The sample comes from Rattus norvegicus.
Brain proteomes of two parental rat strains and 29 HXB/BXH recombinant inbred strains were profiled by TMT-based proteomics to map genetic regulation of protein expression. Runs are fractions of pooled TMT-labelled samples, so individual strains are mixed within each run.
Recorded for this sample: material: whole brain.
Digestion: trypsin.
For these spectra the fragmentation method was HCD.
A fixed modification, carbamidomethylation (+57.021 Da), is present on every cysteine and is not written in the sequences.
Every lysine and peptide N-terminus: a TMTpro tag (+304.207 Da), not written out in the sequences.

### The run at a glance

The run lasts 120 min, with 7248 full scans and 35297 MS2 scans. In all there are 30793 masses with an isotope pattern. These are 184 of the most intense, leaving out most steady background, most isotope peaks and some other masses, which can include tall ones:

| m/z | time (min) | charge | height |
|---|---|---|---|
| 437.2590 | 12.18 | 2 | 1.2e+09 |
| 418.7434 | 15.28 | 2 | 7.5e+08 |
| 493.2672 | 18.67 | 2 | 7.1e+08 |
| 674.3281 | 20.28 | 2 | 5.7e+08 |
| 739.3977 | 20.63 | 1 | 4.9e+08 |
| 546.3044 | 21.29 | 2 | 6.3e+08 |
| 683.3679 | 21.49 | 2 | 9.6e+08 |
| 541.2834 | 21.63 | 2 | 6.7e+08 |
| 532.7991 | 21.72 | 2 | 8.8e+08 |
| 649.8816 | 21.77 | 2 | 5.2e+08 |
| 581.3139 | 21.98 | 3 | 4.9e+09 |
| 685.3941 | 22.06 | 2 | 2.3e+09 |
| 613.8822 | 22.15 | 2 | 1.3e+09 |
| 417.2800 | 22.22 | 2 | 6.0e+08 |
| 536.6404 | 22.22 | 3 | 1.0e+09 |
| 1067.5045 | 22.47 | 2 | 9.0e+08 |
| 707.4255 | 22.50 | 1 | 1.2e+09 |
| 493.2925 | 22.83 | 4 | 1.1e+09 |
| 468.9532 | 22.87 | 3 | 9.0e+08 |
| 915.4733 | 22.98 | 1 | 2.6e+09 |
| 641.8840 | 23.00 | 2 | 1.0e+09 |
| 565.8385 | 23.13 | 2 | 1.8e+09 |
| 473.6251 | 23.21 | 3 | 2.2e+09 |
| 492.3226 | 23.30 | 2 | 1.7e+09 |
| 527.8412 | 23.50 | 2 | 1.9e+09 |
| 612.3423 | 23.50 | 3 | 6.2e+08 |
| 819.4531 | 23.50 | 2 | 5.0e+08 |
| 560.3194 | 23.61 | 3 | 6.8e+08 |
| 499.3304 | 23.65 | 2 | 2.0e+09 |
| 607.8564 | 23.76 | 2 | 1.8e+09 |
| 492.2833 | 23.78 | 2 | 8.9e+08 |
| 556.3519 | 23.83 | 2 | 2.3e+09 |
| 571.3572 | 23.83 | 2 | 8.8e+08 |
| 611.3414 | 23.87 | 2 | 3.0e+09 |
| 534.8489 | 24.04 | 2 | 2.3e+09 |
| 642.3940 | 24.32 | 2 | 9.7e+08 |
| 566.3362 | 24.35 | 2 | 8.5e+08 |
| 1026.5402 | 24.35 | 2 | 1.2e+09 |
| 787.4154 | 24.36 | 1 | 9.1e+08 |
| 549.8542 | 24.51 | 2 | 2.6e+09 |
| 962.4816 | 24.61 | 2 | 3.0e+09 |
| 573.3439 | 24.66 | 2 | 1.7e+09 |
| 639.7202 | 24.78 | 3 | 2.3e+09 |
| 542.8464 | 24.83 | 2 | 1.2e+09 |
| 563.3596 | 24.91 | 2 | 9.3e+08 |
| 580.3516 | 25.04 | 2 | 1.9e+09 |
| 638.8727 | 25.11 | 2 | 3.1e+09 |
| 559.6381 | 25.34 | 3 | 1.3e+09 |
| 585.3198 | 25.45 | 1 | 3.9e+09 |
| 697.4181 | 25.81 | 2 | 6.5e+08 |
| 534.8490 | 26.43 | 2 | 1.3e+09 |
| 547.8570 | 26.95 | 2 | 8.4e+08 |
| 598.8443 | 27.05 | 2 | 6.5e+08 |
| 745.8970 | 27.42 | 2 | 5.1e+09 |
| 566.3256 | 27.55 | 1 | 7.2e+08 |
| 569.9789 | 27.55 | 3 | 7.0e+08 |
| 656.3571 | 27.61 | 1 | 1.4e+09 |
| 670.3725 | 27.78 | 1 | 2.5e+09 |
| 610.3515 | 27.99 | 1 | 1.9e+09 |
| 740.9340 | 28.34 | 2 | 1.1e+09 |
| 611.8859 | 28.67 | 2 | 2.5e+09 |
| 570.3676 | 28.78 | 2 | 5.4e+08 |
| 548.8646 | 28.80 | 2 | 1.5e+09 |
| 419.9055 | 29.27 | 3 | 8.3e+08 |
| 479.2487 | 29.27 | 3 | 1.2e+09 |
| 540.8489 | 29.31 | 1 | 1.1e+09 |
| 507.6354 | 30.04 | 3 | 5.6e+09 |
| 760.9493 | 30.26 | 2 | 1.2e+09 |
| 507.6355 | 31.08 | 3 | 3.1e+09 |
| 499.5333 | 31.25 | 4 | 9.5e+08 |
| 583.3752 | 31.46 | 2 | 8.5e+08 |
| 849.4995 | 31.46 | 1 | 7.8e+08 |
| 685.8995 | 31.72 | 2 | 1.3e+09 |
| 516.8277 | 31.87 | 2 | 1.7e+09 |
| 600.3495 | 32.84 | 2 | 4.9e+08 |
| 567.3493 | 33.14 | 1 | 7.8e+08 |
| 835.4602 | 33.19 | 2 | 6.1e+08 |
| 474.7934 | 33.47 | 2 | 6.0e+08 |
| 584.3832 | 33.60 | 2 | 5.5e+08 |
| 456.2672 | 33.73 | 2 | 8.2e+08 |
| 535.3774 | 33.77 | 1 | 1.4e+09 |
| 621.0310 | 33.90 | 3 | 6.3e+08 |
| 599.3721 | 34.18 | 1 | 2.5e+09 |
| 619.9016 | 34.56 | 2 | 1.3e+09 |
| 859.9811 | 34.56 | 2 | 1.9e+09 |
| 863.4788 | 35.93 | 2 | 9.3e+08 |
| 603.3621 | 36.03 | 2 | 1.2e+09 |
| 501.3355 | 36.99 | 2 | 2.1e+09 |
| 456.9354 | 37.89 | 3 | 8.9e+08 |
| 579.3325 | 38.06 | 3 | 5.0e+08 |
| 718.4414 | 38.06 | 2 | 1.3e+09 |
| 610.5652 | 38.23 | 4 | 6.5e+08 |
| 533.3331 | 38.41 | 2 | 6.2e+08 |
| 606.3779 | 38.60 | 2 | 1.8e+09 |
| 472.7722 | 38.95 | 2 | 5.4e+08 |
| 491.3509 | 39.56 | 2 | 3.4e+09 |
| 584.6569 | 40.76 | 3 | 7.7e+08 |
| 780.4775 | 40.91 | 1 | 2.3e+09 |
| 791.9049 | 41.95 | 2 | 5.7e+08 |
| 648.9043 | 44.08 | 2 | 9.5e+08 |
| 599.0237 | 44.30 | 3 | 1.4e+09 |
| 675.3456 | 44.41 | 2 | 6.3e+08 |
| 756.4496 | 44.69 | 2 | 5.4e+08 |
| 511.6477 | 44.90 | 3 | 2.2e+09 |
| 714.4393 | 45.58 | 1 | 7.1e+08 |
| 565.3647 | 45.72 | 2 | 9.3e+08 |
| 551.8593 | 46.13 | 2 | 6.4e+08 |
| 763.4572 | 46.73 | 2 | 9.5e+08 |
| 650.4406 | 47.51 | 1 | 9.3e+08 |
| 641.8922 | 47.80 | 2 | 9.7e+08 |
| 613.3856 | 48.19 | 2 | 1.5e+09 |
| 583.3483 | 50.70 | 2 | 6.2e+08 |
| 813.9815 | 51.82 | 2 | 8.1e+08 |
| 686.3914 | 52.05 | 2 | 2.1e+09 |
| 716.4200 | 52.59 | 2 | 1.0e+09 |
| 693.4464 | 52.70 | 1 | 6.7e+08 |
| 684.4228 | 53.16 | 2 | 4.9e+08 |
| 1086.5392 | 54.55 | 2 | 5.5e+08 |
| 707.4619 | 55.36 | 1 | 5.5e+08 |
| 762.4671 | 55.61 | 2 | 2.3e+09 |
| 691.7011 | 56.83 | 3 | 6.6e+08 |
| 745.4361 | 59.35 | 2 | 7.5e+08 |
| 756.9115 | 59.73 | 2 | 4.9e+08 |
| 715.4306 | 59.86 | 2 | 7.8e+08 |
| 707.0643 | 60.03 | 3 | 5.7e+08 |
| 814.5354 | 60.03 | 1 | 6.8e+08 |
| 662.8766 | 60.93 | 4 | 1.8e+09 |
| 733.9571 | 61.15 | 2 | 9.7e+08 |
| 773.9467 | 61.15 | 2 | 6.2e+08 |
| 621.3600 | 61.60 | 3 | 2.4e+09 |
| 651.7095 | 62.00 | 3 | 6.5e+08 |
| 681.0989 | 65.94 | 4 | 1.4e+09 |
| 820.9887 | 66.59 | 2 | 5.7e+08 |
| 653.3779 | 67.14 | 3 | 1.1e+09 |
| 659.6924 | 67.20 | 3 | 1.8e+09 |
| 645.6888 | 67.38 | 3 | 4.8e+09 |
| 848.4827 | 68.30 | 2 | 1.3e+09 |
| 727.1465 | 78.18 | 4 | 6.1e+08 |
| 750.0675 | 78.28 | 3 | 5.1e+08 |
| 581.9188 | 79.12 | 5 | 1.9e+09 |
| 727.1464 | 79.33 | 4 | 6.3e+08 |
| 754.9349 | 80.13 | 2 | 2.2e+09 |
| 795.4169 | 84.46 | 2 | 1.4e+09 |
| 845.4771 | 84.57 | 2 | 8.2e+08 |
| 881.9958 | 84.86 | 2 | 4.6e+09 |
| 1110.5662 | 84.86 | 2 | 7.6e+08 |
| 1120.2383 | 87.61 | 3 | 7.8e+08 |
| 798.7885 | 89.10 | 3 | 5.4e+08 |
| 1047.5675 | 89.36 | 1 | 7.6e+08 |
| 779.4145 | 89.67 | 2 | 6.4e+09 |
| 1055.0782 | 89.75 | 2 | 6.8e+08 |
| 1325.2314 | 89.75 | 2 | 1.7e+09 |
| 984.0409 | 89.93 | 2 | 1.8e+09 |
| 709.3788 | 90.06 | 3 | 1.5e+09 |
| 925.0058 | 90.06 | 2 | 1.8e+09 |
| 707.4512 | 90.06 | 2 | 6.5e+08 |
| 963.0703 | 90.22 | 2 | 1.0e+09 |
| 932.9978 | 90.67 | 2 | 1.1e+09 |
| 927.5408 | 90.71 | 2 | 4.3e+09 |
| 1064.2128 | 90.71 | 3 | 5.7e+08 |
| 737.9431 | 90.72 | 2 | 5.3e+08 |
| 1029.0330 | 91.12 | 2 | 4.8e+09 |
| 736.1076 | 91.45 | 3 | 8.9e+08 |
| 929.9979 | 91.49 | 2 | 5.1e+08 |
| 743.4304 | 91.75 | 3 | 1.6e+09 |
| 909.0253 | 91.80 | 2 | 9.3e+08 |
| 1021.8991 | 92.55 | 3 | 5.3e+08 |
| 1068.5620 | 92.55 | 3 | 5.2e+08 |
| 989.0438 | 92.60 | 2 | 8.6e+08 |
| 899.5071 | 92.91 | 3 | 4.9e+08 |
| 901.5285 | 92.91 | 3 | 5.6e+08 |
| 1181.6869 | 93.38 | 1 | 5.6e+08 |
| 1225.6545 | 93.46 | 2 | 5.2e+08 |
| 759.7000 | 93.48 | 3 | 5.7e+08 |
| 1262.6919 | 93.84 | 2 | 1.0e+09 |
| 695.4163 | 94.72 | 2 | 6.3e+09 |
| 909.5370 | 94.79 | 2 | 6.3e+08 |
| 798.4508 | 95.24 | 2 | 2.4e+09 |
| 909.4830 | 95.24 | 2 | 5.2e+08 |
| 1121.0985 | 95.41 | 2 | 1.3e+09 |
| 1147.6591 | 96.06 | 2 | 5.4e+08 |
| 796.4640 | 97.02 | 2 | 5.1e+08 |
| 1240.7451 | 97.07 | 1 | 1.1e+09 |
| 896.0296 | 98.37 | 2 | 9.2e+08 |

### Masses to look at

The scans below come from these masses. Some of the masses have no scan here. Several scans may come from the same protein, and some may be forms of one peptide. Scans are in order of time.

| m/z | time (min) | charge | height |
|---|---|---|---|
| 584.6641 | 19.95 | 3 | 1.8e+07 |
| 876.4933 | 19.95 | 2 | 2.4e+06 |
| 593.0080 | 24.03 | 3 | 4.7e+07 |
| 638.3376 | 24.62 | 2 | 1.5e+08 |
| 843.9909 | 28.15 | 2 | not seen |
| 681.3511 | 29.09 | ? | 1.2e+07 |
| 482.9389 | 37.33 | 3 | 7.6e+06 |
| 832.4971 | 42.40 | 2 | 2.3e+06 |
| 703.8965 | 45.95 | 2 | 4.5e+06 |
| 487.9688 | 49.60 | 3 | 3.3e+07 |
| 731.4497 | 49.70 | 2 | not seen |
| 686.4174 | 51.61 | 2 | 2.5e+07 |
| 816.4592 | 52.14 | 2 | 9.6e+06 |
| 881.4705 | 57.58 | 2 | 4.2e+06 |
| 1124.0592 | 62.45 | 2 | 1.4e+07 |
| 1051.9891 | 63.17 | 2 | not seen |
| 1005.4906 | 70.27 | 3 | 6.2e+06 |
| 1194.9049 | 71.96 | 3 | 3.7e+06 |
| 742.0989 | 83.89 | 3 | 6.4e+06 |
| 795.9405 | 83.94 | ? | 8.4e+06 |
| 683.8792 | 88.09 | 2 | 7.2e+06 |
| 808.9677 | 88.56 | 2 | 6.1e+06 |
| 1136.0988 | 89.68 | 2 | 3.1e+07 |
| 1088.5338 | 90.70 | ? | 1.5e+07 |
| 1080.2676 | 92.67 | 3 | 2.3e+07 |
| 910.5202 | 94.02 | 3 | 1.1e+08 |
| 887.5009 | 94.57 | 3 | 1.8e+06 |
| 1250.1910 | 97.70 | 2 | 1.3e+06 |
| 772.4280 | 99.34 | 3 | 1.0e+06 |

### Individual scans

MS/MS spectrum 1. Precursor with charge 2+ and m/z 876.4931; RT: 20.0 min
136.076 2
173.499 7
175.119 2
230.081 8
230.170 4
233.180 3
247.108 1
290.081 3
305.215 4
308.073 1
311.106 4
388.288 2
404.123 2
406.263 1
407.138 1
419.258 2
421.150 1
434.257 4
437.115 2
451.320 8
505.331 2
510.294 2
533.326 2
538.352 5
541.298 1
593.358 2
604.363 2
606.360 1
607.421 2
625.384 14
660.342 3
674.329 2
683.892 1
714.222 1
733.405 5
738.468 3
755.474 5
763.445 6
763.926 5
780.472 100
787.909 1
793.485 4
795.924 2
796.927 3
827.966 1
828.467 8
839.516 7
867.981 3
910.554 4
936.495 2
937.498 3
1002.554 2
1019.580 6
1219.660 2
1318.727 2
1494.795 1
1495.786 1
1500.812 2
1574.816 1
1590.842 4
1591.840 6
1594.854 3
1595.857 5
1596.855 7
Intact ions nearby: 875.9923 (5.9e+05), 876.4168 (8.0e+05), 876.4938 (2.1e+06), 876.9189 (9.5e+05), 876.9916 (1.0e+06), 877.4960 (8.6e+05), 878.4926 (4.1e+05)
Peaks accounted for:
ion	m/z
y1	451.320
y6	1019.580
b4	733.405
intact tag	305.215
y4	793.485
b1	434.257
precursor-NH3(2+)	867.981
b2	533.326
y9	1318.727
b3	604.363
y6(2+)	510.294
y6-NH3	1002.554
a2	505.331
y8	1219.660
y2	607.421
a1	406.263
Putative peptide: EVAEPEGERK, probability 99%
Protein: SWI/SNF related, matrix associated, actin dependent regulator of chromatin, subfamily c, member 2 (Smarcc2, D4A510)

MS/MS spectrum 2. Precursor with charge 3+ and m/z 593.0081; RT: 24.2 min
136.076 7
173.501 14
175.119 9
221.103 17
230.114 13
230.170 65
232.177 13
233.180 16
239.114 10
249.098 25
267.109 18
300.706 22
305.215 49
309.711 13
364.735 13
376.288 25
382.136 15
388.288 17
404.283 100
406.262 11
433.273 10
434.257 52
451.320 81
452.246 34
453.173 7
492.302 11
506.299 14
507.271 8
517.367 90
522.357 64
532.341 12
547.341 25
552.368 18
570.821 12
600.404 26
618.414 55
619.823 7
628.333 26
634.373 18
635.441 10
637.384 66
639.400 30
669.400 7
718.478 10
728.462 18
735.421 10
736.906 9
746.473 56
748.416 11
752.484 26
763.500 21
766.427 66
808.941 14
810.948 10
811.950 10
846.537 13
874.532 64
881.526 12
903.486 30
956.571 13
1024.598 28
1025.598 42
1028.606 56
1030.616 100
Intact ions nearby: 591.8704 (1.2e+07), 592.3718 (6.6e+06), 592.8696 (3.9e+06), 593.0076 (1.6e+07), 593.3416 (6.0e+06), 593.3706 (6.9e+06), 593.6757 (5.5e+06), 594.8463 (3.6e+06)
Peaks accounted for:
ion	m/z
b1	404.283
b2	517.367
y1	451.320
y4	766.427
y3	637.384
y2	522.357
b5	874.532
b4	746.473
b3	618.414
intact tag	305.215
y5(2+)	452.246
y5	903.486
b8(2+)	628.333
b3-H2O	600.404
HE-H2O internal	249.098
a1	376.288
b4-H2O	728.462
HE internal	267.109
HED internal	382.136
b6(2+)	506.299
a5	846.537
TQ internal	230.114
b7(2+)	570.821
y4-H2O	748.416
HE-CO internal	239.114
a4	718.478
y6-H2O(2+)	507.271
HEDA internal	453.173
b8-NH3(2+)	619.823
Putative peptide: VLTQQHEDAK, probability 99%
Protein: Protein Shroom2 (Shroom2, Q7TP36)

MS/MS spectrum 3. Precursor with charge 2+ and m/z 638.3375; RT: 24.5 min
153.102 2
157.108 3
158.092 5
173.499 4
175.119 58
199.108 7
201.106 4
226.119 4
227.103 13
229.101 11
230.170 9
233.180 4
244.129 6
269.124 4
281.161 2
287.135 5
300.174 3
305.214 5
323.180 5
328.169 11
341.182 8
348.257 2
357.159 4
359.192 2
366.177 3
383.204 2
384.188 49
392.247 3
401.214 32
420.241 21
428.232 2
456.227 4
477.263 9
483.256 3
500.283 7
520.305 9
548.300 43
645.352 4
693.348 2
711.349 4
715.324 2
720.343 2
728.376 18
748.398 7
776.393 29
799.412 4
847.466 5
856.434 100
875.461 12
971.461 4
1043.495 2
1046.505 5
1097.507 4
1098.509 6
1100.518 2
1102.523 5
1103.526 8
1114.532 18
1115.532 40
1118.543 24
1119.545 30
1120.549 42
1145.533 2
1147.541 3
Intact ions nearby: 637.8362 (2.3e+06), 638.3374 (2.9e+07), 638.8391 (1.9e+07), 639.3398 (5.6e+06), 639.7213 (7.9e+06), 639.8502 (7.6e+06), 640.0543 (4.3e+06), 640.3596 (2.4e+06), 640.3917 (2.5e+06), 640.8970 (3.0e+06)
Peaks accounted for:
ion	m/z
y8	856.434
y1	175.119
y3-NH3	384.188
b3	548.300
y3	401.214
b5	776.393
b1	420.241
y6	728.376
PE internal	227.103
b6	875.461
PMV internal	328.169
PM internal	229.101
a3	520.305
b2	477.263
y4	500.283
a5	748.398
PE-CO internal	199.108
y1-NH3	158.092
a6	847.466
y2-NH3	287.135
intact tag	305.214
GAPM internal	357.159
y6-NH3	711.349
y7	799.412
PM-CO internal	201.106
GAP internal	226.119
b4	645.352
a1	392.247
y4-NH3	483.256
y1-H2O	157.108
y3-H2O	383.204
Putative peptide: DGAPMVPER, probability 99%
Protein: Microtubule-associated protein 6 (Map6, Q63560)

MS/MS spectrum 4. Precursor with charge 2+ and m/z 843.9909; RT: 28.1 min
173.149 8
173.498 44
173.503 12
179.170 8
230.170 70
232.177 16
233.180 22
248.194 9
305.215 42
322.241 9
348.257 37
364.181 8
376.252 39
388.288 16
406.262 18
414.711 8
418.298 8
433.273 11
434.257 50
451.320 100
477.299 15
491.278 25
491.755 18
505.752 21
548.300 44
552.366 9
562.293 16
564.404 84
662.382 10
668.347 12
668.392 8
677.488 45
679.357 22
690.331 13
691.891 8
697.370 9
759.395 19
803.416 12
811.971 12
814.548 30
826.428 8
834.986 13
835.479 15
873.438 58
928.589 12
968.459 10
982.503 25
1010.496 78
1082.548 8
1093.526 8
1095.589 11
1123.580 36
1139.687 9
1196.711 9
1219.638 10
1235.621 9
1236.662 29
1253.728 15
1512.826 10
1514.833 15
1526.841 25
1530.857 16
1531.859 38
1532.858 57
Peaks accounted for:
ion	m/z
y1	451.320
y2	564.404
b7	1010.496
b6	873.438
b1	434.257
y3	677.488
b3	548.300
intact tag	305.215
b8	1123.580
y4	814.548
b9	1236.662
b2	491.278
a7	982.503
b7(2+)	505.752
b5	759.395
a1	406.262
b8(2+)	562.293
y9	1253.728
precursor-NH3(2+)	835.479
precursor-H2O(2+)	834.986
y5	928.589
a8	1095.589
b9-NH3	1219.638
y8	1196.711
y7	1139.687
Putative peptide: EGGPNNHLLK, probability 99%
Protein: Carboxypeptidase E (Cpe, P15087)

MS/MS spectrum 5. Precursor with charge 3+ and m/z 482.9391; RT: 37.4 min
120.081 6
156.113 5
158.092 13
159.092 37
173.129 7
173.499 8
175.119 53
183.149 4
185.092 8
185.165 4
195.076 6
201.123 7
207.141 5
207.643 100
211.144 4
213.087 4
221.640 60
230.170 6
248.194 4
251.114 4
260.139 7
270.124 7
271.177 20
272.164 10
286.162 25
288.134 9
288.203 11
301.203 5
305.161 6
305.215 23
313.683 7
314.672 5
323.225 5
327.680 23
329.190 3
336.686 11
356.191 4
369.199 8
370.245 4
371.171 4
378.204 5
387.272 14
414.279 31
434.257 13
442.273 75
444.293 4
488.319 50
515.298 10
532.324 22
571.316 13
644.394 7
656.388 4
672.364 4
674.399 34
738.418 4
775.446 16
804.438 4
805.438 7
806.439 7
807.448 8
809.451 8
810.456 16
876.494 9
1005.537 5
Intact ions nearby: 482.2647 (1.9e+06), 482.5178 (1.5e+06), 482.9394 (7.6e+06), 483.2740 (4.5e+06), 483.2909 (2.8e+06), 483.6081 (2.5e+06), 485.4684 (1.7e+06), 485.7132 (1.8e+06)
Peaks accounted for:
ion	m/z
b1	442.273
b1(2+)	221.640
y1	175.119
y4	488.319
imm. W	159.092
y5	674.399
a1	414.279
b2(2+)	286.162
b3-H2O(2+)	327.680
intact tag	305.215
y2-NH3	271.177
y6	775.446
y3	387.272
b2	571.316
y1-NH3	158.092
b3(2+)	336.686
y2	288.203
TW internal	288.134
y7	876.494
TW-H2O internal	270.124
TV-CO internal	173.129
TW-CO internal	260.139
TV internal	201.123
y8	1005.537
b4-H2O(2+)	378.204
y3-NH3	370.245
b3	672.364
y5-H2O	656.388
y5-NH3(2+)	329.190
Putative peptide: HETTWTVLR, probability 99%
Protein: Mitochondrial Rho GTPase (Rhot1, A1L1L6)

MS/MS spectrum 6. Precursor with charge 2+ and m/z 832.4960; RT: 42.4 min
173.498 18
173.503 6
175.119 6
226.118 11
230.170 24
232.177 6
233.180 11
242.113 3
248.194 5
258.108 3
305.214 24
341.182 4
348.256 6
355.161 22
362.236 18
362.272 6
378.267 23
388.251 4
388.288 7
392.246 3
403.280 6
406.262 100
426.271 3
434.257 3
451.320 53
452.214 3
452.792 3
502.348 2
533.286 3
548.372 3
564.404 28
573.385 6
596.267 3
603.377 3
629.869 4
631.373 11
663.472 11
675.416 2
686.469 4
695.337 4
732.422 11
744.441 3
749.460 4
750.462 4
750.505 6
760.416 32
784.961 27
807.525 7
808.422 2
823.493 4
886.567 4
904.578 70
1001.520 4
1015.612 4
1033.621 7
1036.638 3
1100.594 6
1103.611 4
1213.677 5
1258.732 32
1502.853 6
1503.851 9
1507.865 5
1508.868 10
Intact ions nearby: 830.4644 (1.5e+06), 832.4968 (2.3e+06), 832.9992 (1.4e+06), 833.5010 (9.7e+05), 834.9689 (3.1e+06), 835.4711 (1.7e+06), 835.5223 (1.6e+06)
Peaks accounted for:
ion	m/z
b1	406.262
y6	904.578
y1	451.320
y9	1258.732
b4	760.416
y2	564.404
intact tag	305.214
a1	378.267
PQE internal	355.161
a4	732.422
y3	663.472
PQ internal	226.118
b3	631.373
y7	1033.621
y5	807.525
y4	750.505
b8	1100.594
b9	1213.677
precursor-H2O(2+)	823.493
y6-H2O	886.567
y7-H2O	1015.612
b7	1001.520
PGSV internal	341.182
y9(2+)	629.869
y6(2+)	452.792
QE internal	258.108
PQEP internal	452.214
PGS internal	242.113
PQEPGS internal	596.267
a3	603.377
Putative peptide: TPQEPGSVLK, probability 99%
Protein: Guanine nucleotide-binding protein-like 1 (Gnl1, Q6MG06)

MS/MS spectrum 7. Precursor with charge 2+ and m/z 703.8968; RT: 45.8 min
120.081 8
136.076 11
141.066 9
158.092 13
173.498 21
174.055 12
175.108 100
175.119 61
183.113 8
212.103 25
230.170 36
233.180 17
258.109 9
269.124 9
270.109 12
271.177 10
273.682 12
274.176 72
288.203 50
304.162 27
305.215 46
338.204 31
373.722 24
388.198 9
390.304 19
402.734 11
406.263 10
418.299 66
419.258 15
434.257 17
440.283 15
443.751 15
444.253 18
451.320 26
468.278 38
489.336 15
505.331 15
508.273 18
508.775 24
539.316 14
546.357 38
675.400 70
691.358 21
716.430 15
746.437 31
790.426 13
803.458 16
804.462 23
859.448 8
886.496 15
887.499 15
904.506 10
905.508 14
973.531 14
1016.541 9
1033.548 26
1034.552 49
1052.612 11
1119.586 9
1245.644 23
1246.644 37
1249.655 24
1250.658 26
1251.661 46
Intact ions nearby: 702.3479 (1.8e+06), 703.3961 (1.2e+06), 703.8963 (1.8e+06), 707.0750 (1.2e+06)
Peaks accounted for:
ion	m/z
y1	175.119
y2	288.203
intact tag	305.215
b3	691.358
b1	434.257
y6	716.430
y8	973.531
b4	790.426
y1-NH3	158.092
a1	406.263
y2-NH3	271.177
b7	1119.586
b5-H2O	859.448
Putative peptide: EQEVSLELR, probability 98%
Protein: Hyaluronan and proteoglycan link protein 3 (Hapln3, A0ABK0LSK9)

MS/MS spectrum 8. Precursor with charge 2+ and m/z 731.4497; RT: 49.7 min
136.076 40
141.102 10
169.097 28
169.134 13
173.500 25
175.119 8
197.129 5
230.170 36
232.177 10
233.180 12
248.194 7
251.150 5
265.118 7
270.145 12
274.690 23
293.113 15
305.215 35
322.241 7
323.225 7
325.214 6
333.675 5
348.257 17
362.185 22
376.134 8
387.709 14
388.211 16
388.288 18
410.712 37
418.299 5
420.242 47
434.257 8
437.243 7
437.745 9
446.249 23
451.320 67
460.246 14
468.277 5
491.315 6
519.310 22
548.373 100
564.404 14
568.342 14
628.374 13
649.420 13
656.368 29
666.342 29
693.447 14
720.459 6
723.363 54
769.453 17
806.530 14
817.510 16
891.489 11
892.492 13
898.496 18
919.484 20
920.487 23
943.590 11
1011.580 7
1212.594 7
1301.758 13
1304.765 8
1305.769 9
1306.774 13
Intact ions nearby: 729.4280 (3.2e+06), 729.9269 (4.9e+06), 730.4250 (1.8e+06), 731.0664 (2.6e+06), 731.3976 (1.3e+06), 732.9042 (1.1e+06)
Peaks accounted for:
ion	m/z
y1	451.320
b1	420.242
intact tag	305.215
b3	656.368
b2	519.310
b5	898.496
b4	769.453
y2	564.404
y4	806.530
y3	693.447
a3	628.374
y5	943.590
b6	1011.580
a2	491.315
Putative peptide: DVHLELK, probability 99%
Protein: pantothenate kinase (Pank1, A0A8I5ZUU2)

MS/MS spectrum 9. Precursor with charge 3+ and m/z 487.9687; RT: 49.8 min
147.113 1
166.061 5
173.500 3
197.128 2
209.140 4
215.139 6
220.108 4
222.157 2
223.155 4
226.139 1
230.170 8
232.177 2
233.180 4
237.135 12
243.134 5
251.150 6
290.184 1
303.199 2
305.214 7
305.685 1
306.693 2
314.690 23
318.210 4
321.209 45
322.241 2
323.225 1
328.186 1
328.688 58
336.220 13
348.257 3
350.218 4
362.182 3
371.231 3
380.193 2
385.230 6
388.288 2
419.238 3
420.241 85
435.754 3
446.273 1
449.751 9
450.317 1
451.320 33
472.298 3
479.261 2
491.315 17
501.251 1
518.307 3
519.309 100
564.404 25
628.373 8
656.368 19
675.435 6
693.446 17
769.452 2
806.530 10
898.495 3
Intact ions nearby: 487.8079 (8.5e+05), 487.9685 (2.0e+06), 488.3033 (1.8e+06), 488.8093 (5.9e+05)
The same neutral mass as scan 8, at another charge and at about the same time. Recurring here: that scan's b2, b3, b4, b5, y1, y2, y3 and y4.
Peaks accounted for:
ion	m/z
b2	519.309
b1	420.241
b3(2+)	328.688
y1	451.320
y2	564.404
b3	656.368
y3	693.446
a2	491.315
VH internal	237.135
y4	806.530
b5(2+)	449.751
a3	628.373
intact tag	305.214
LE-CO internal	215.139
HL internal	251.150
b4(2+)	385.230
y3-H2O	675.435
LE internal	243.134
HL-CO internal	223.155
VHL internal	350.218
VH-CO internal	209.140
y5(2+)	472.298
b5	898.495
HLE-H2O internal	362.182
HLE internal	380.193
b4	769.452
VHLE internal	479.261
Putative peptide: DVHLELK, probability 99%
Protein: pantothenate kinase (Pank1, A0A8I5ZUU2)

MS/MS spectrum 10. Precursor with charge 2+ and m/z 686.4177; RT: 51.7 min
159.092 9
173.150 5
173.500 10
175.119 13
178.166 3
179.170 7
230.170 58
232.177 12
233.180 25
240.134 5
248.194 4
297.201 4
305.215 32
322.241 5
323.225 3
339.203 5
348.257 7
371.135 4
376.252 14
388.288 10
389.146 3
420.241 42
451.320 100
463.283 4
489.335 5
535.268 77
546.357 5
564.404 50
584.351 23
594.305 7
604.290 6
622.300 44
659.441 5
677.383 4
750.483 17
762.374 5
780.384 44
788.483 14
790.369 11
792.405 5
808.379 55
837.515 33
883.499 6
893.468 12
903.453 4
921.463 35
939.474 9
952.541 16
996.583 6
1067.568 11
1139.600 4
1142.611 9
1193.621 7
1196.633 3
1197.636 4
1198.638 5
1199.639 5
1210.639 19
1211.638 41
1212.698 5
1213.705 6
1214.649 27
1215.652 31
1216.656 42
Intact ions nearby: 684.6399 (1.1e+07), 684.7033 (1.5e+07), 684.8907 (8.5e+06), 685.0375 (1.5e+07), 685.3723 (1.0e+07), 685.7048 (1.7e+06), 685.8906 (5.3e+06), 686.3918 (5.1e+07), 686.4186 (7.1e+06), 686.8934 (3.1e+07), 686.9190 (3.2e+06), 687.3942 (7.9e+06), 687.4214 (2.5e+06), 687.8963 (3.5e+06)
Peaks accounted for:
ion	m/z
intact tag	305.215
y6	584.351
b1	376.252
b5	788.483
y1	175.119
a1	348.257
y9	883.499
y10	996.583
b3	546.357
b2	489.335
b4	659.441
Putative peptide: ALGIEPAAVAR, probability 90%
Protein: Immunity-related GTPase Q (Irgq, A0ABK0M2S5)

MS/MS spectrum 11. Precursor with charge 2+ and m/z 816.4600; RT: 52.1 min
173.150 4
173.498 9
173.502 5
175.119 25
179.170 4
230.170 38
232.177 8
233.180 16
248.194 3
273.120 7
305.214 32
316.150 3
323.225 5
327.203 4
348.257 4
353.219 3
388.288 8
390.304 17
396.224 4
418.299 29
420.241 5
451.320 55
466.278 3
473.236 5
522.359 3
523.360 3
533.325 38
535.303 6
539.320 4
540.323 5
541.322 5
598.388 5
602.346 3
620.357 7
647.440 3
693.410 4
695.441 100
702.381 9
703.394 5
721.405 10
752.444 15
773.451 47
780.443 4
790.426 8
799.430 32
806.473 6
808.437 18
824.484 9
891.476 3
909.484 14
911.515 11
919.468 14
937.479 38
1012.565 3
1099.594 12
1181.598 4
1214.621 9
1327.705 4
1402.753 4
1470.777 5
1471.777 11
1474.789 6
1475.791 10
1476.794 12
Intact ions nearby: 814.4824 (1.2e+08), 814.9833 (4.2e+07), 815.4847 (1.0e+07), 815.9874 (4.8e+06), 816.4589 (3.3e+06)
Peaks accounted for:
ion	m/z
y3	695.441
y1	451.320
b6	937.479
b2	533.325
intact tag	305.214
b1	418.299
b5	808.437
a1	390.304
a6	909.484
b6-H2O	919.468
y7	1099.594
y5	911.515
b4	721.405
y4	824.484
y8	1214.621
b5-H2O	790.426
b3	620.357
y4-H2O	806.473
y2	598.388
b4-H2O	703.394
a5	780.443
a4	693.410
b8	1181.598
y6	1012.565
b3-H2O	602.346
Putative peptide: LDSTSEPFK, probability 99%
Protein: TSC22 domain family protein 1 (Tsc22d1, P62501)

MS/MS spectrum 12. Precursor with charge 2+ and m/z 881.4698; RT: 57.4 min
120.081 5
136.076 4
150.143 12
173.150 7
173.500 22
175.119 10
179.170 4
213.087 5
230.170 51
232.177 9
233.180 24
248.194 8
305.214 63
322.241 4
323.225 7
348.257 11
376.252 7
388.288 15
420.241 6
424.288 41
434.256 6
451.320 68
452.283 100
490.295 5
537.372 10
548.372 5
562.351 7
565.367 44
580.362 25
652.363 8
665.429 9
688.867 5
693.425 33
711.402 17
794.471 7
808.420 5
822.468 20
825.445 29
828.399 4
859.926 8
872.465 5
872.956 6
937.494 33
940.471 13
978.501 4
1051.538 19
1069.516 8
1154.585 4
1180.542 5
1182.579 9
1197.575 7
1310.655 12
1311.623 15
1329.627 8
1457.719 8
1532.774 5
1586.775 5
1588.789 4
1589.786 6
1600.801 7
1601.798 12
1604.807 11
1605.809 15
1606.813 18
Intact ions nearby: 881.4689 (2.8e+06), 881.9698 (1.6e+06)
Peaks accounted for:
ion	m/z
b1	452.283
y1	451.320
intact tag	305.214
b2	565.367
a1	424.288
b3	693.425
b5	937.494
y4	825.445
y2	580.362
b4	822.468
b6	1051.538
y3	711.402
b8	1311.623
y5	940.471
y8	1310.655
a2	537.372
b7	1182.579
a3	665.429
y6	1069.516
y7	1197.575
a4	794.471
y2-H2O	562.351
precursor-NH3(2+)	872.956
precursor-H2O(2+)	872.465
y4-NH3	808.420
imm. F	120.081
y7-NH3	1180.542
a7	1154.585
Putative peptide: FLQEDNMEK, probability 99%
Protein: Cytochrome P450 4X1 (Cyp4x1, Q8K4D6)

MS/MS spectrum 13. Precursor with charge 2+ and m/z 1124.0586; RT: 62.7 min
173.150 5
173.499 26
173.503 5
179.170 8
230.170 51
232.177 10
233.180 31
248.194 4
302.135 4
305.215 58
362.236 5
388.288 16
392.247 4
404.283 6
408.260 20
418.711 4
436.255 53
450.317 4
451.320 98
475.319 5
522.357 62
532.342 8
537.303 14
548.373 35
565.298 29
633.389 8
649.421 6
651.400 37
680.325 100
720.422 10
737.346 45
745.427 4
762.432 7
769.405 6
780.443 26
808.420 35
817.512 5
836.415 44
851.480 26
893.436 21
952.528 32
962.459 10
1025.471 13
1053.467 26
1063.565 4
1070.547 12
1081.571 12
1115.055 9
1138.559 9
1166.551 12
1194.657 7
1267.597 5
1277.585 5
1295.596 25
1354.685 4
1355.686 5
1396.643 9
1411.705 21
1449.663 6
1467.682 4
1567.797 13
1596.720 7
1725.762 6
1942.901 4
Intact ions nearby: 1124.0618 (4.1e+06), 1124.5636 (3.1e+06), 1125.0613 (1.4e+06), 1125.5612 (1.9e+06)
Peaks accounted for:
ion	m/z
b3	680.325
y1	451.320
y2	522.357
intact tag	305.215
b1	436.255
b4	737.346
b5	836.415
y3	651.400
a5	808.420
y6	952.528
b2	565.298
y5	851.480
b7	1053.467
y4	780.443
b9	1295.596
b6	893.436
y10	1411.705
a1	408.260
a2	537.303
a7	1025.471
y12	1567.797
y7	1081.571
b8	1166.551
b10	1396.643
precursor-H2O(2+)	1115.055
a8	1138.559
y3-H2O	633.389
b12	1596.720
y4-H2O	762.432
y8	1194.657
b13	1725.762
b11-H2O	1449.663
a9	1267.597
y9 13C	1355.686
b9-H2O	1277.585
b11	1467.682
ETA internal	302.135
y7-H2O	1063.565
y9	1354.685
Putative peptide: MEDGVGCLETAEEAK, probability 99%
Protein: Myosin-9 (Myh9, Q62812)

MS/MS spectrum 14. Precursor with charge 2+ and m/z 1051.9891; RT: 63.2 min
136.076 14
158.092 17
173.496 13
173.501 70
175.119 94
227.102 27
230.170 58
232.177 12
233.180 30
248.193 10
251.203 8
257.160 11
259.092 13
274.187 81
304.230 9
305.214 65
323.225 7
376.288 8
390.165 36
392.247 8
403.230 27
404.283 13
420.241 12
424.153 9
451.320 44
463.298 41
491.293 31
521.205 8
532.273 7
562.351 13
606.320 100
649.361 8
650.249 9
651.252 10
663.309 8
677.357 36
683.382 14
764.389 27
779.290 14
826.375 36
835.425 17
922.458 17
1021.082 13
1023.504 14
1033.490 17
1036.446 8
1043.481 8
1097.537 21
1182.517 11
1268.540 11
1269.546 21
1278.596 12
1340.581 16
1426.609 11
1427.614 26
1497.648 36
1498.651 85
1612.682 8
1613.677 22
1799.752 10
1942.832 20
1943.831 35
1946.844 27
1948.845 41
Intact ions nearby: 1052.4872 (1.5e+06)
Peaks accounted for:
ion	m/z
b2	606.320
y1	175.119
y2	274.187
intact tag	305.214
a1	463.298
y6	826.375
PEY internal	390.165
b3	677.357
y13	1497.648
b1	491.293
EP internal	227.102
b4	764.389
y3	403.230
b5	835.425
b7-H2O	1033.490
y1-NH3	158.092
b6	922.458
imm. Y	136.076
PEYMEE internal	779.290
EE internal	259.092
y2-NH3	257.160
y12	1426.609
y10	1268.540
EYM internal	424.153
PEYME internal	650.249
y14	1612.682
y5	663.309
PEYM internal	521.205
a3	649.361
precursor-NH3(2+)	1043.481
y4	532.273
Putative peptide: WDASASEPEYMEEVR, probability 99%
Protein: Mitofusin-2 (Mfn2, Q8R500)

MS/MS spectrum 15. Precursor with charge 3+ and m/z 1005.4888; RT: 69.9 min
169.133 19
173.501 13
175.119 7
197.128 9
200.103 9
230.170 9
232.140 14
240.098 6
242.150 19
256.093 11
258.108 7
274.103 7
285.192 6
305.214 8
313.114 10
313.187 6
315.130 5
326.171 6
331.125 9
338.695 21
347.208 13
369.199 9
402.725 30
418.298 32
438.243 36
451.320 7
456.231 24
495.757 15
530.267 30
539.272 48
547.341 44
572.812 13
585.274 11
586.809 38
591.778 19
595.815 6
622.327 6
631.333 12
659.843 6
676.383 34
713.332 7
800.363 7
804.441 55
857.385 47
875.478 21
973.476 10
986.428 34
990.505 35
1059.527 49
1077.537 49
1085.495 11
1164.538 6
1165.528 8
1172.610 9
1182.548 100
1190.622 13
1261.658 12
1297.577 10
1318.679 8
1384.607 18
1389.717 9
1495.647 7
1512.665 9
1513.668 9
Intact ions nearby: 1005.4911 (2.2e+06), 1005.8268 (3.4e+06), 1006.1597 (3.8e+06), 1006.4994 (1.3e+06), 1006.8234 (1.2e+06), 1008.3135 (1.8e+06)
Peaks accounted for:
ion	m/z
y11	1182.548
b4	804.441
b7-H2O	1059.527
b7	1077.537
y8	857.385
b2	547.341
b6	990.505
b3	676.383
y9	986.428
b1	418.298
y4	456.231
b5	875.478
y11(2+)	591.778
PV-CO internal	169.133
IQ internal	242.150
y13	1384.607
y2	232.140
b8	1190.622
b9	1261.658
y5	585.274
ADS-H2O internal	256.093
y10	1085.495
b6-NH3	973.476
y12	1297.577
QSD-H2O internal	313.114
b11	1389.717
QSD internal	331.125
y14 13C	1513.668
PV internal	197.128
QA internal	200.103
y3	369.199
b8-H2O	1172.610
y14	1512.665
y11-NH3	1165.528
b10	1318.679
intact tag	305.214
y14-NH3	1495.647
y1	175.119
y7	800.363
ADS internal	274.103
y6	713.332
EQ internal	258.108
y11-H2O	1164.538
AIQ internal	313.187
EQ-H2O internal	240.098
PVE internal	326.171
QAD internal	315.130
Putative peptide: LEEQADSIAGAIQSDPVEGSQESHGR, probability 99%
Protein: Receptor-type tyrosine-protein phosphatase N2 (Ptprn2, Q63475)

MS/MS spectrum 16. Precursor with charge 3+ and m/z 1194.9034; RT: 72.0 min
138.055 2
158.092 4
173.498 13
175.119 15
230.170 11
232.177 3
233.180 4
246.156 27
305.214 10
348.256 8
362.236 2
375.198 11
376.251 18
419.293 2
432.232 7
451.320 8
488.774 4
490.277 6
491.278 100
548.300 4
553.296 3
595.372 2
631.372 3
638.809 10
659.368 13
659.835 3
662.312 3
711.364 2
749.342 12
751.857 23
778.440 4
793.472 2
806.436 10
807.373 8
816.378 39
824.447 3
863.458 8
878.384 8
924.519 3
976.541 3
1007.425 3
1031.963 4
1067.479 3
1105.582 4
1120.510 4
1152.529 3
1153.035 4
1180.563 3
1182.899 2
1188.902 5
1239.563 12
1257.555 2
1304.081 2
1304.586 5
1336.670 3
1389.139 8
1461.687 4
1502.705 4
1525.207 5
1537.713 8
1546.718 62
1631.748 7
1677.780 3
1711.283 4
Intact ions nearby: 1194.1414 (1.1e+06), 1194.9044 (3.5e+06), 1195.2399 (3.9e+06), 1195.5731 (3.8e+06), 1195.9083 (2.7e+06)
Peaks accounted for:
ion	m/z
b2	491.278
y30(2+)	1546.718
y14(2+)	816.378
y2	246.156
y13(2+)	751.857
b1	376.251
y1	175.119
b4	659.368
y7	749.342
y24(2+)	1239.563
y3	375.198
y11(2+)	638.809
intact tag	305.214
b5	806.436
b6	863.458
a1	348.256
y8	878.384
y14-H2O(2+)	807.373
y30-H2O(2+)	1537.713
y27(2+)	1389.139
y14	1631.748
precursor-H2O(3+)	1188.902
y25(2+) 13C	1304.586
y13	1502.705
y19(2+)	1031.963
a5	778.440
b8	1105.582
y22(2+) 13C	1153.035
y10	1120.510
y1-NH3	158.092
b7	976.541
y20(2+)	1067.479
a4	631.372
b11	1336.670
y6	662.312
y22(2+)	1152.529
y9	1007.425
y25(2+)	1304.081
Putative peptide: ADPAFGLESSGIAGTASDEPERIEESGTEEAR, probability 99%
Protein: SWI/SNF related, matrix associated, actin dependent regulator of chromatin, subfamily c, member 2 (Smarcc2, D4A510)

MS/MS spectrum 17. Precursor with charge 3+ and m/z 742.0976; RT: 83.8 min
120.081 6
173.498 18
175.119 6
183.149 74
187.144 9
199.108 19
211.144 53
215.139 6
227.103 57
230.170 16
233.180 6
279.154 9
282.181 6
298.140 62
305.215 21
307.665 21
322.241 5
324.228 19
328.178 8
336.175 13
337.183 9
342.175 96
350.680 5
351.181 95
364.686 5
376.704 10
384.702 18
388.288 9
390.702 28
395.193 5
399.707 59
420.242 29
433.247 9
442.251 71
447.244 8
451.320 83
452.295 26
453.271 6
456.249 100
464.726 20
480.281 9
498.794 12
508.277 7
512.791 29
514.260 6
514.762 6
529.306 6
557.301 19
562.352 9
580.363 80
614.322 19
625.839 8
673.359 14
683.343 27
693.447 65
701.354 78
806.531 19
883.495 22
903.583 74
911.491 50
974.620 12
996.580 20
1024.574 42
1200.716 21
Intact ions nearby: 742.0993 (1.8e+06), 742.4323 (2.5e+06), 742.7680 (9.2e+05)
Peaks accounted for:
ion	m/z
b6(2+)	456.249
b4-H2O(2+)	342.175
b4(2+)	351.181
y1	451.320
y2	580.363
b4	701.354
y5	903.583
PL-CO internal	183.149
y3	693.447
PEA internal	298.140
b5(2+)	399.707
PE internal	227.103
PL internal	211.144
b6	911.491
b7	1024.574
b1	420.242
b7(2+)	512.791
b5-H2O(2+)	390.702
b4-H2O	683.343
y5(2+)	452.295
a6	883.495
y8	1200.716
b3(2+)	307.665
intact tag	305.215
a7	996.580
PE-CO internal	199.108
b3	614.322
b2	557.301
PLL internal	324.228
y4	806.531
a4	673.359
y6	974.620
y2-H2O	562.352
b2(2+)	279.154
b6-H2O(2+)	447.244
b9(2+)	625.839
PEAPL internal	508.277
APL internal	282.181
a2	529.306
LLPE internal	453.271
PEAP internal	395.193
Putative peptide: DHGSPLLPEAPLLEK, probability 99%
Protein: Receptor-type tyrosine-protein phosphatase N2 (Ptprn2, Q63475)

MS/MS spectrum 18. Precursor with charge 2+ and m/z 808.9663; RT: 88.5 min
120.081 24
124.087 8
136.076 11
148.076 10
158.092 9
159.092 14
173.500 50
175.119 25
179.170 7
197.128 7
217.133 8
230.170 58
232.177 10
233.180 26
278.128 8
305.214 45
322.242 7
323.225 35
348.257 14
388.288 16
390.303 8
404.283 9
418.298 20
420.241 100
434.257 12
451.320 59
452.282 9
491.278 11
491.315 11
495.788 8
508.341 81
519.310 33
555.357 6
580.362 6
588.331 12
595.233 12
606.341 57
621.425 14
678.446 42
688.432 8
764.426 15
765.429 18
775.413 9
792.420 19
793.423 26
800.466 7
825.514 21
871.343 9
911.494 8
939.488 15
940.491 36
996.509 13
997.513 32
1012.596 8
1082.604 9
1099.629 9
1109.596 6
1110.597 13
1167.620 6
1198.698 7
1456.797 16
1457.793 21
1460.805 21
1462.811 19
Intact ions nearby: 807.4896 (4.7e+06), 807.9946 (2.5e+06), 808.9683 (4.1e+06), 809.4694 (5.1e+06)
Peaks accounted for:
ion	m/z
b1	420.241
y2	508.341
y1	451.320
b3	606.341
intact tag	305.214
y4	678.446
b2	519.310
imm. F	120.081
y5	825.514
b4	792.420
b5	939.488
a4	764.426
y3	621.425
imm. W	159.092
b6	996.509
b3-H2O	588.331
a2	491.315
a5	911.494
b7	1109.596
Putative peptide: DVSWFGIGK, probability 99%
Protein: Tyrosine-protein kinase receptor (Ntrk2, A0A0G2K5X6)

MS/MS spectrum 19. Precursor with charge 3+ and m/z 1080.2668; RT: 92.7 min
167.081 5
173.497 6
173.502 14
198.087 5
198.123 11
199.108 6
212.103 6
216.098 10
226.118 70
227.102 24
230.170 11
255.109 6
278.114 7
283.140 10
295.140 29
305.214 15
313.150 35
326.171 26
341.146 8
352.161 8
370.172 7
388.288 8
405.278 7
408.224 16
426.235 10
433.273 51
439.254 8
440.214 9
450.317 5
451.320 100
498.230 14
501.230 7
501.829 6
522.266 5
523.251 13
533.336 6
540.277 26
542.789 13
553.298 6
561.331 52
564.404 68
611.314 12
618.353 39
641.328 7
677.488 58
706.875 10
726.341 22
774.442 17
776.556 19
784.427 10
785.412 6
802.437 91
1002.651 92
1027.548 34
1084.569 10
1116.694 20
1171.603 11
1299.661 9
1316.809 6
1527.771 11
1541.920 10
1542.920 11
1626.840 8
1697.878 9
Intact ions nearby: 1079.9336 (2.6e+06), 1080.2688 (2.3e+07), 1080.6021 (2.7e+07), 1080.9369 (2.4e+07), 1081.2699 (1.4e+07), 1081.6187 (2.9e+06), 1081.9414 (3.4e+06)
Peaks accounted for:
ion	m/z
y1	451.320
y6	1002.651
b5	802.437
PQ internal	226.118
y2	564.404
y3	677.488
b2	561.331
b1	433.273
b3	618.353
SPQ internal	313.150
b7	1027.548
SPQ-H2O internal	295.140
PQSLN internal	540.277
PEV internal	326.171
PE internal	227.102
y7	1116.694
y4	776.556
a5	774.442
intact tag	305.214
PQGSQ internal	498.230
PQGSQL internal	611.314
b9	1171.603
b12	1527.771
PQ-CO internal	198.123
y11 13C	1542.920
QGP internal	283.140
PQSL internal	426.235
b8	1084.569
y11	1541.920
b5-H2O	784.427
SQ internal	216.098
b10	1299.661
b14	1697.878
NPEV internal	440.214
PEVL internal	439.254
b13	1626.840
NPE internal	341.146
a1	405.278
QGPS internal	370.172
b5-NH3	785.412
y6(2+)	501.829
a2	533.336
PE-CO internal	199.108
NP internal	212.103
y9	1316.809
SQ-H2O internal	198.087
Putative peptide: QQGPSPQGSQLDVAPQSLNPEVLLK, probability 99%
Protein: Bcl2-like 13 (Bcl2l13, A0A8I6ABQ2)

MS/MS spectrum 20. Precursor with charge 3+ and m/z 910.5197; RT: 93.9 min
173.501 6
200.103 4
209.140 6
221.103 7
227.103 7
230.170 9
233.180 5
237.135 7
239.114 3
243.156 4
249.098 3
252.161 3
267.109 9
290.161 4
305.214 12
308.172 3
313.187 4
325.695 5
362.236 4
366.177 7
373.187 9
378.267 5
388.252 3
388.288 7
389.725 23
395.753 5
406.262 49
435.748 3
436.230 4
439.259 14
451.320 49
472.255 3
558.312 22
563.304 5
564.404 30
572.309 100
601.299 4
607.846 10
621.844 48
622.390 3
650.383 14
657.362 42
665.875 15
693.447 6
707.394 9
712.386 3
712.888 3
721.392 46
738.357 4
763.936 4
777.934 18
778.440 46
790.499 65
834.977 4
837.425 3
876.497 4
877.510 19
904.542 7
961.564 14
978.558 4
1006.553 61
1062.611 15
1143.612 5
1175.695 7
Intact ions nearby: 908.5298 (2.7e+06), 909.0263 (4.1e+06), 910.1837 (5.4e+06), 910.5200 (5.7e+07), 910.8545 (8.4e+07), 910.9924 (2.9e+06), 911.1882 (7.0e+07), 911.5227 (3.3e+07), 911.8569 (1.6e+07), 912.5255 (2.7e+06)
Peaks accounted for:
ion	m/z
b7(2+)	572.309
y4	790.499
b6	1006.553
y1	451.320
b1	406.262
b8(2+)	621.844
b10(2+)	721.392
b4	778.440
b9(2+)	657.362
y2	564.404
b5	877.510
b11(2+)	777.934
y7	1062.611
y6	961.564
b3	650.383
intact tag	305.214
PFQ internal	373.187
EH internal	267.109
HV internal	237.135
y8	1175.695
y5	904.542
PE internal	227.103
VEH internal	366.177
y3	693.447
HV-CO internal	209.140
b7	1143.612
b7-H2O(2+)	563.304
a1	378.267
y4(2+)	395.753
HVAQ internal	436.230
AQL internal	313.187
PFQVEH internal	738.357
AQ internal	200.103
a6	978.558
PFQVE internal	601.299
EH-H2O internal	249.098
b10-H2O(2+) 13C	712.888
b10-H2O(2+)	712.386
EH-CO internal	239.114
PFQV internal	472.255
a3	622.390
HVA internal	308.172
Putative peptide: TPFQVEHVAQLLTGNPELK, probability 99%
Protein: m7GpppX diphosphatase (Dcps, Q8K4F7)

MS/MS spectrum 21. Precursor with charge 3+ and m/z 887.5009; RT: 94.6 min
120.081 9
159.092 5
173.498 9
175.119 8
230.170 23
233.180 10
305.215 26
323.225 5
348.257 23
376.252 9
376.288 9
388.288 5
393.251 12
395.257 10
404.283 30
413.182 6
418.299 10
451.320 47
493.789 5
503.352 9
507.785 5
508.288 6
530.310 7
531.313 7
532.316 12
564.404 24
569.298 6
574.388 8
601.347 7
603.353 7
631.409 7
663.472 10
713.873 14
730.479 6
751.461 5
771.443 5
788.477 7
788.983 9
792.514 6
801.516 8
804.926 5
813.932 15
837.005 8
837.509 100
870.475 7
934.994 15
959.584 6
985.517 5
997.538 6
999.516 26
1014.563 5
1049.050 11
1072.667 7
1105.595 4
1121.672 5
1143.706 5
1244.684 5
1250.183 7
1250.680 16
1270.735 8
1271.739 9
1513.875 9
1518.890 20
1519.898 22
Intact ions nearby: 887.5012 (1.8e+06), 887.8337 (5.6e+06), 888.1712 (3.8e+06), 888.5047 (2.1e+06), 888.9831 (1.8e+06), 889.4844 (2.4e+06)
Peaks accounted for:
ion	m/z
y1	451.320
intact tag	305.215
b16(2+)	999.516
y2	564.404
a1	348.257
b13(2+)	813.932
b15(2+)	934.994
b11(2+)	713.873
b17(2+)	1049.050
y3	663.472
b1	376.252
b6	788.477
b14(2+)	870.475
EPW internal	413.182
b8(2+) 13C	508.288
y4	792.514
b8-NH3	997.538
b6-NH3	771.443
b8	1014.563
y7	1121.672
imm. W	159.092
b13-H2O(2+)	804.926
b8(2+)	507.785
b18(2+)	1105.595
Putative peptide: AGGAARPEPWELSLEEVLK, probability 99%
Protein: Spire2 protein (Spire2, B2RYF2)

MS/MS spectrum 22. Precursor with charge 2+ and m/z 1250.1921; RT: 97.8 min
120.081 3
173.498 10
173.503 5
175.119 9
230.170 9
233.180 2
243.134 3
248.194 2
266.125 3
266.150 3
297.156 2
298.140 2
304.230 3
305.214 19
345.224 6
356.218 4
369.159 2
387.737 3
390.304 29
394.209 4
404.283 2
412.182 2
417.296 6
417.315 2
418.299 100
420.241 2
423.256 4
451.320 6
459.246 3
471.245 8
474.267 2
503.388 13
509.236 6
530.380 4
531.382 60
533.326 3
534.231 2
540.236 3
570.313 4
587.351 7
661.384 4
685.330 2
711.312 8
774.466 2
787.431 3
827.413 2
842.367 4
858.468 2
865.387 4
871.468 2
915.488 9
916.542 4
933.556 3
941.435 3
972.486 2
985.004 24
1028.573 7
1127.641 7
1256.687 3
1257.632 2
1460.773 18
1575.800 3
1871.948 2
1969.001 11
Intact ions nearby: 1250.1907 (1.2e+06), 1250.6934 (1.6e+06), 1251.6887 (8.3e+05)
Peaks accounted for:
ion	m/z
b1	418.299
b2	531.382
a1	390.304
y19(2+)	985.004
intact tag	305.214
y14	1460.773
a2	503.388
y19	1969.001
y9	915.488
y1	175.119
y5	587.351
y11	1127.641
y10	1028.573
y3	345.224
PPAQD internal	509.236
PPAQ internal	394.209
y7	787.431
y15	1575.800
EL internal	243.134
y12	1256.687
PPA internal	266.150
imm. F	120.081
y4	474.267
y8	858.468
y18	1871.948
PAQD internal	412.182
PAQ internal	297.156
Putative peptide: LLPPAQDGFEVLGAAELEAVR, probability 99%
Protein: Immunity-related GTPase Q (Irgq, A0ABK0M2S5)

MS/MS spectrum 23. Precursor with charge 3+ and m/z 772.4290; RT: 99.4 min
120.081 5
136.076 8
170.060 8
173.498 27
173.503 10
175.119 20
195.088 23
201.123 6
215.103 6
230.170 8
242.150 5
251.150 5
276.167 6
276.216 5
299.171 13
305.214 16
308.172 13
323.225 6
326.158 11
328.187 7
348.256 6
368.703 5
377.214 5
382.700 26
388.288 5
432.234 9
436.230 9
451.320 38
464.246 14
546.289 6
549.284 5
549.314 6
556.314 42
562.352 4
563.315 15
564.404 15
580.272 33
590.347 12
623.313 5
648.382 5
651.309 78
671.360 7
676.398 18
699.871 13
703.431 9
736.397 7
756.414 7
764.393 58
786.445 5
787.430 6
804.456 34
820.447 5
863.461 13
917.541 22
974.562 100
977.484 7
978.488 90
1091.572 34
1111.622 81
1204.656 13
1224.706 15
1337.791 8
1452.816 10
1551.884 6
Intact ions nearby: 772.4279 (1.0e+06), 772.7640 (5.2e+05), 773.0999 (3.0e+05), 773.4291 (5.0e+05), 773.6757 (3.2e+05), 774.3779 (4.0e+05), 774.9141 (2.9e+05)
Peaks accounted for:
ion	m/z
y9	974.562
b6	978.488
y10	1111.622
b3	651.309
b4	764.393
y10(2+)	556.314
y7	804.456
b7	1091.572
b2	580.272
HG internal	195.088
y8	917.541
y1	175.119
y6	676.398
intact tag	305.214
y5	563.315
y11	1224.706
y4	464.246
GIQ internal	299.171
IHG internal	308.172
b5	863.461
b8	1204.656
b10(2+)	699.871
y13	1452.816
HGIQ internal	436.230
y12	1337.791
b11(2+)	756.414
IVD internal	328.187
a4	736.397
b9(2+)	671.360
VD internal	215.103
y5-NH3	546.289
y14	1551.884
y7-NH3	787.430
y2	276.167
a3	623.313
y7-H2O	786.445
b12(2+)	820.447
IQ internal	242.150
IH internal	251.150
y3	377.214
Putative peptide: CDAIVDLIHGIQIVSTTR, probability 99%
Protein: Nuclear pore membrane glycoprotein 210 (Nup210, P11654)

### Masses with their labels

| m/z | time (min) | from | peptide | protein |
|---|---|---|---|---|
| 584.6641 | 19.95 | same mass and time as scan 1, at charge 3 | EVAEPEGERK | Smarcc2 |
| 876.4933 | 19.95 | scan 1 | EVAEPEGERK | Smarcc2 |
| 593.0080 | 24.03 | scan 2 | VLTQQHEDAK | Shroom2 |
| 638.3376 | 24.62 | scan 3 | DGAPMVPER | Map6 |
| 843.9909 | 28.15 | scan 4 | EGGPNNHLLK | Cpe |
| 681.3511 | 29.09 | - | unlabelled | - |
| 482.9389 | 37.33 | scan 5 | HETTWTVLR | Rhot1 |
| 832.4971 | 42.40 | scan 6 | TPQEPGSVLK | Gnl1 |
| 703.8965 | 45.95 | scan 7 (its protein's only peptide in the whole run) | EQEVSLELR | Hapln3 (rests on one peptide) |
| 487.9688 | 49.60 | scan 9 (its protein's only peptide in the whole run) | DVHLELK | Pank1 (rests on one peptide) |
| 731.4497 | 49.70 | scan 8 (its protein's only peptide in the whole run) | DVHLELK | Pank1 (rests on one peptide) |
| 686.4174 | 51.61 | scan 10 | ALGIEPAAVAR | Irgq |
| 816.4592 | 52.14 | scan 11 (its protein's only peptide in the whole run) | LDSTSEPFK | Tsc22d1 (rests on one peptide) |
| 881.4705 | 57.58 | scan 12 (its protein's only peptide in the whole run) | FLQEDNMEK | Cyp4x1 (rests on one peptide) |
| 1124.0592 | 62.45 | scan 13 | MEDGVGCLETAEEAK | Myh9 |
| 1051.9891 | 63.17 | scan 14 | WDASASEPEYMEEVR | Mfn2 |
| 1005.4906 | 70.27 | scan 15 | LEEQADSIAGAIQSDPVEGSQESHGR | Ptprn2 |
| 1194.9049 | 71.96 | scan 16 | ADPAFGLESSGIAGTASDEPERIEESGTEEAR | Smarcc2 |
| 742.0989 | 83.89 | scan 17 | DHGSPLLPEAPLLEK | Ptprn2 |
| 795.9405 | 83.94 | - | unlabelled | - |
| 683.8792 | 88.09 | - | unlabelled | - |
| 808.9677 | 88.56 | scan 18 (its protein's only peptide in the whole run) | DVSWFGIGK | Ntrk2 (rests on one peptide) |
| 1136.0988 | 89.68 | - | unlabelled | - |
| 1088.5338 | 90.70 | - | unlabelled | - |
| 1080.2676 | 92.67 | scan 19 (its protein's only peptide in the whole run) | QQGPSPQGSQLDVAPQSLNPEVLLK | Bcl2l13 (rests on one peptide) |
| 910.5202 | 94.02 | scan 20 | TPFQVEHVAQLLTGNPELK | Dcps |
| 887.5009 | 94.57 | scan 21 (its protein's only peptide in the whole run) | AGGAARPEPWELSLEEVLK | Spire2 (rests on one peptide) |
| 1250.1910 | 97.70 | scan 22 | LLPPAQDGFEVLGAAELEAVR | Irgq |
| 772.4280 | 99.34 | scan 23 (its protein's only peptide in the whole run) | CDAIVDLIHGIQIVSTTR | Nup210 (rests on one peptide) |

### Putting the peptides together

- Scans 1 and 16: 2 peptides of SWI/SNF related, matrix associated, actin dependent regulator of chromatin, subfamily c, member 2 (Smarcc2, D4A510). These scans cover residues 760-791 and 868-877 of its 1247 residues.
- Scans 10 and 22: 2 peptides of Immunity-related GTPase Q (Irgq, A0ABK0M2S5). These scans cover residues 298-318 and 599-609 of its 703 residues.
- Scans 15 and 17: 2 peptides of Receptor-type tyrosine-protein phosphatase N2 (Ptprn2, Q63475). These scans cover residues 321-346 and 393-407 of its 1004 residues.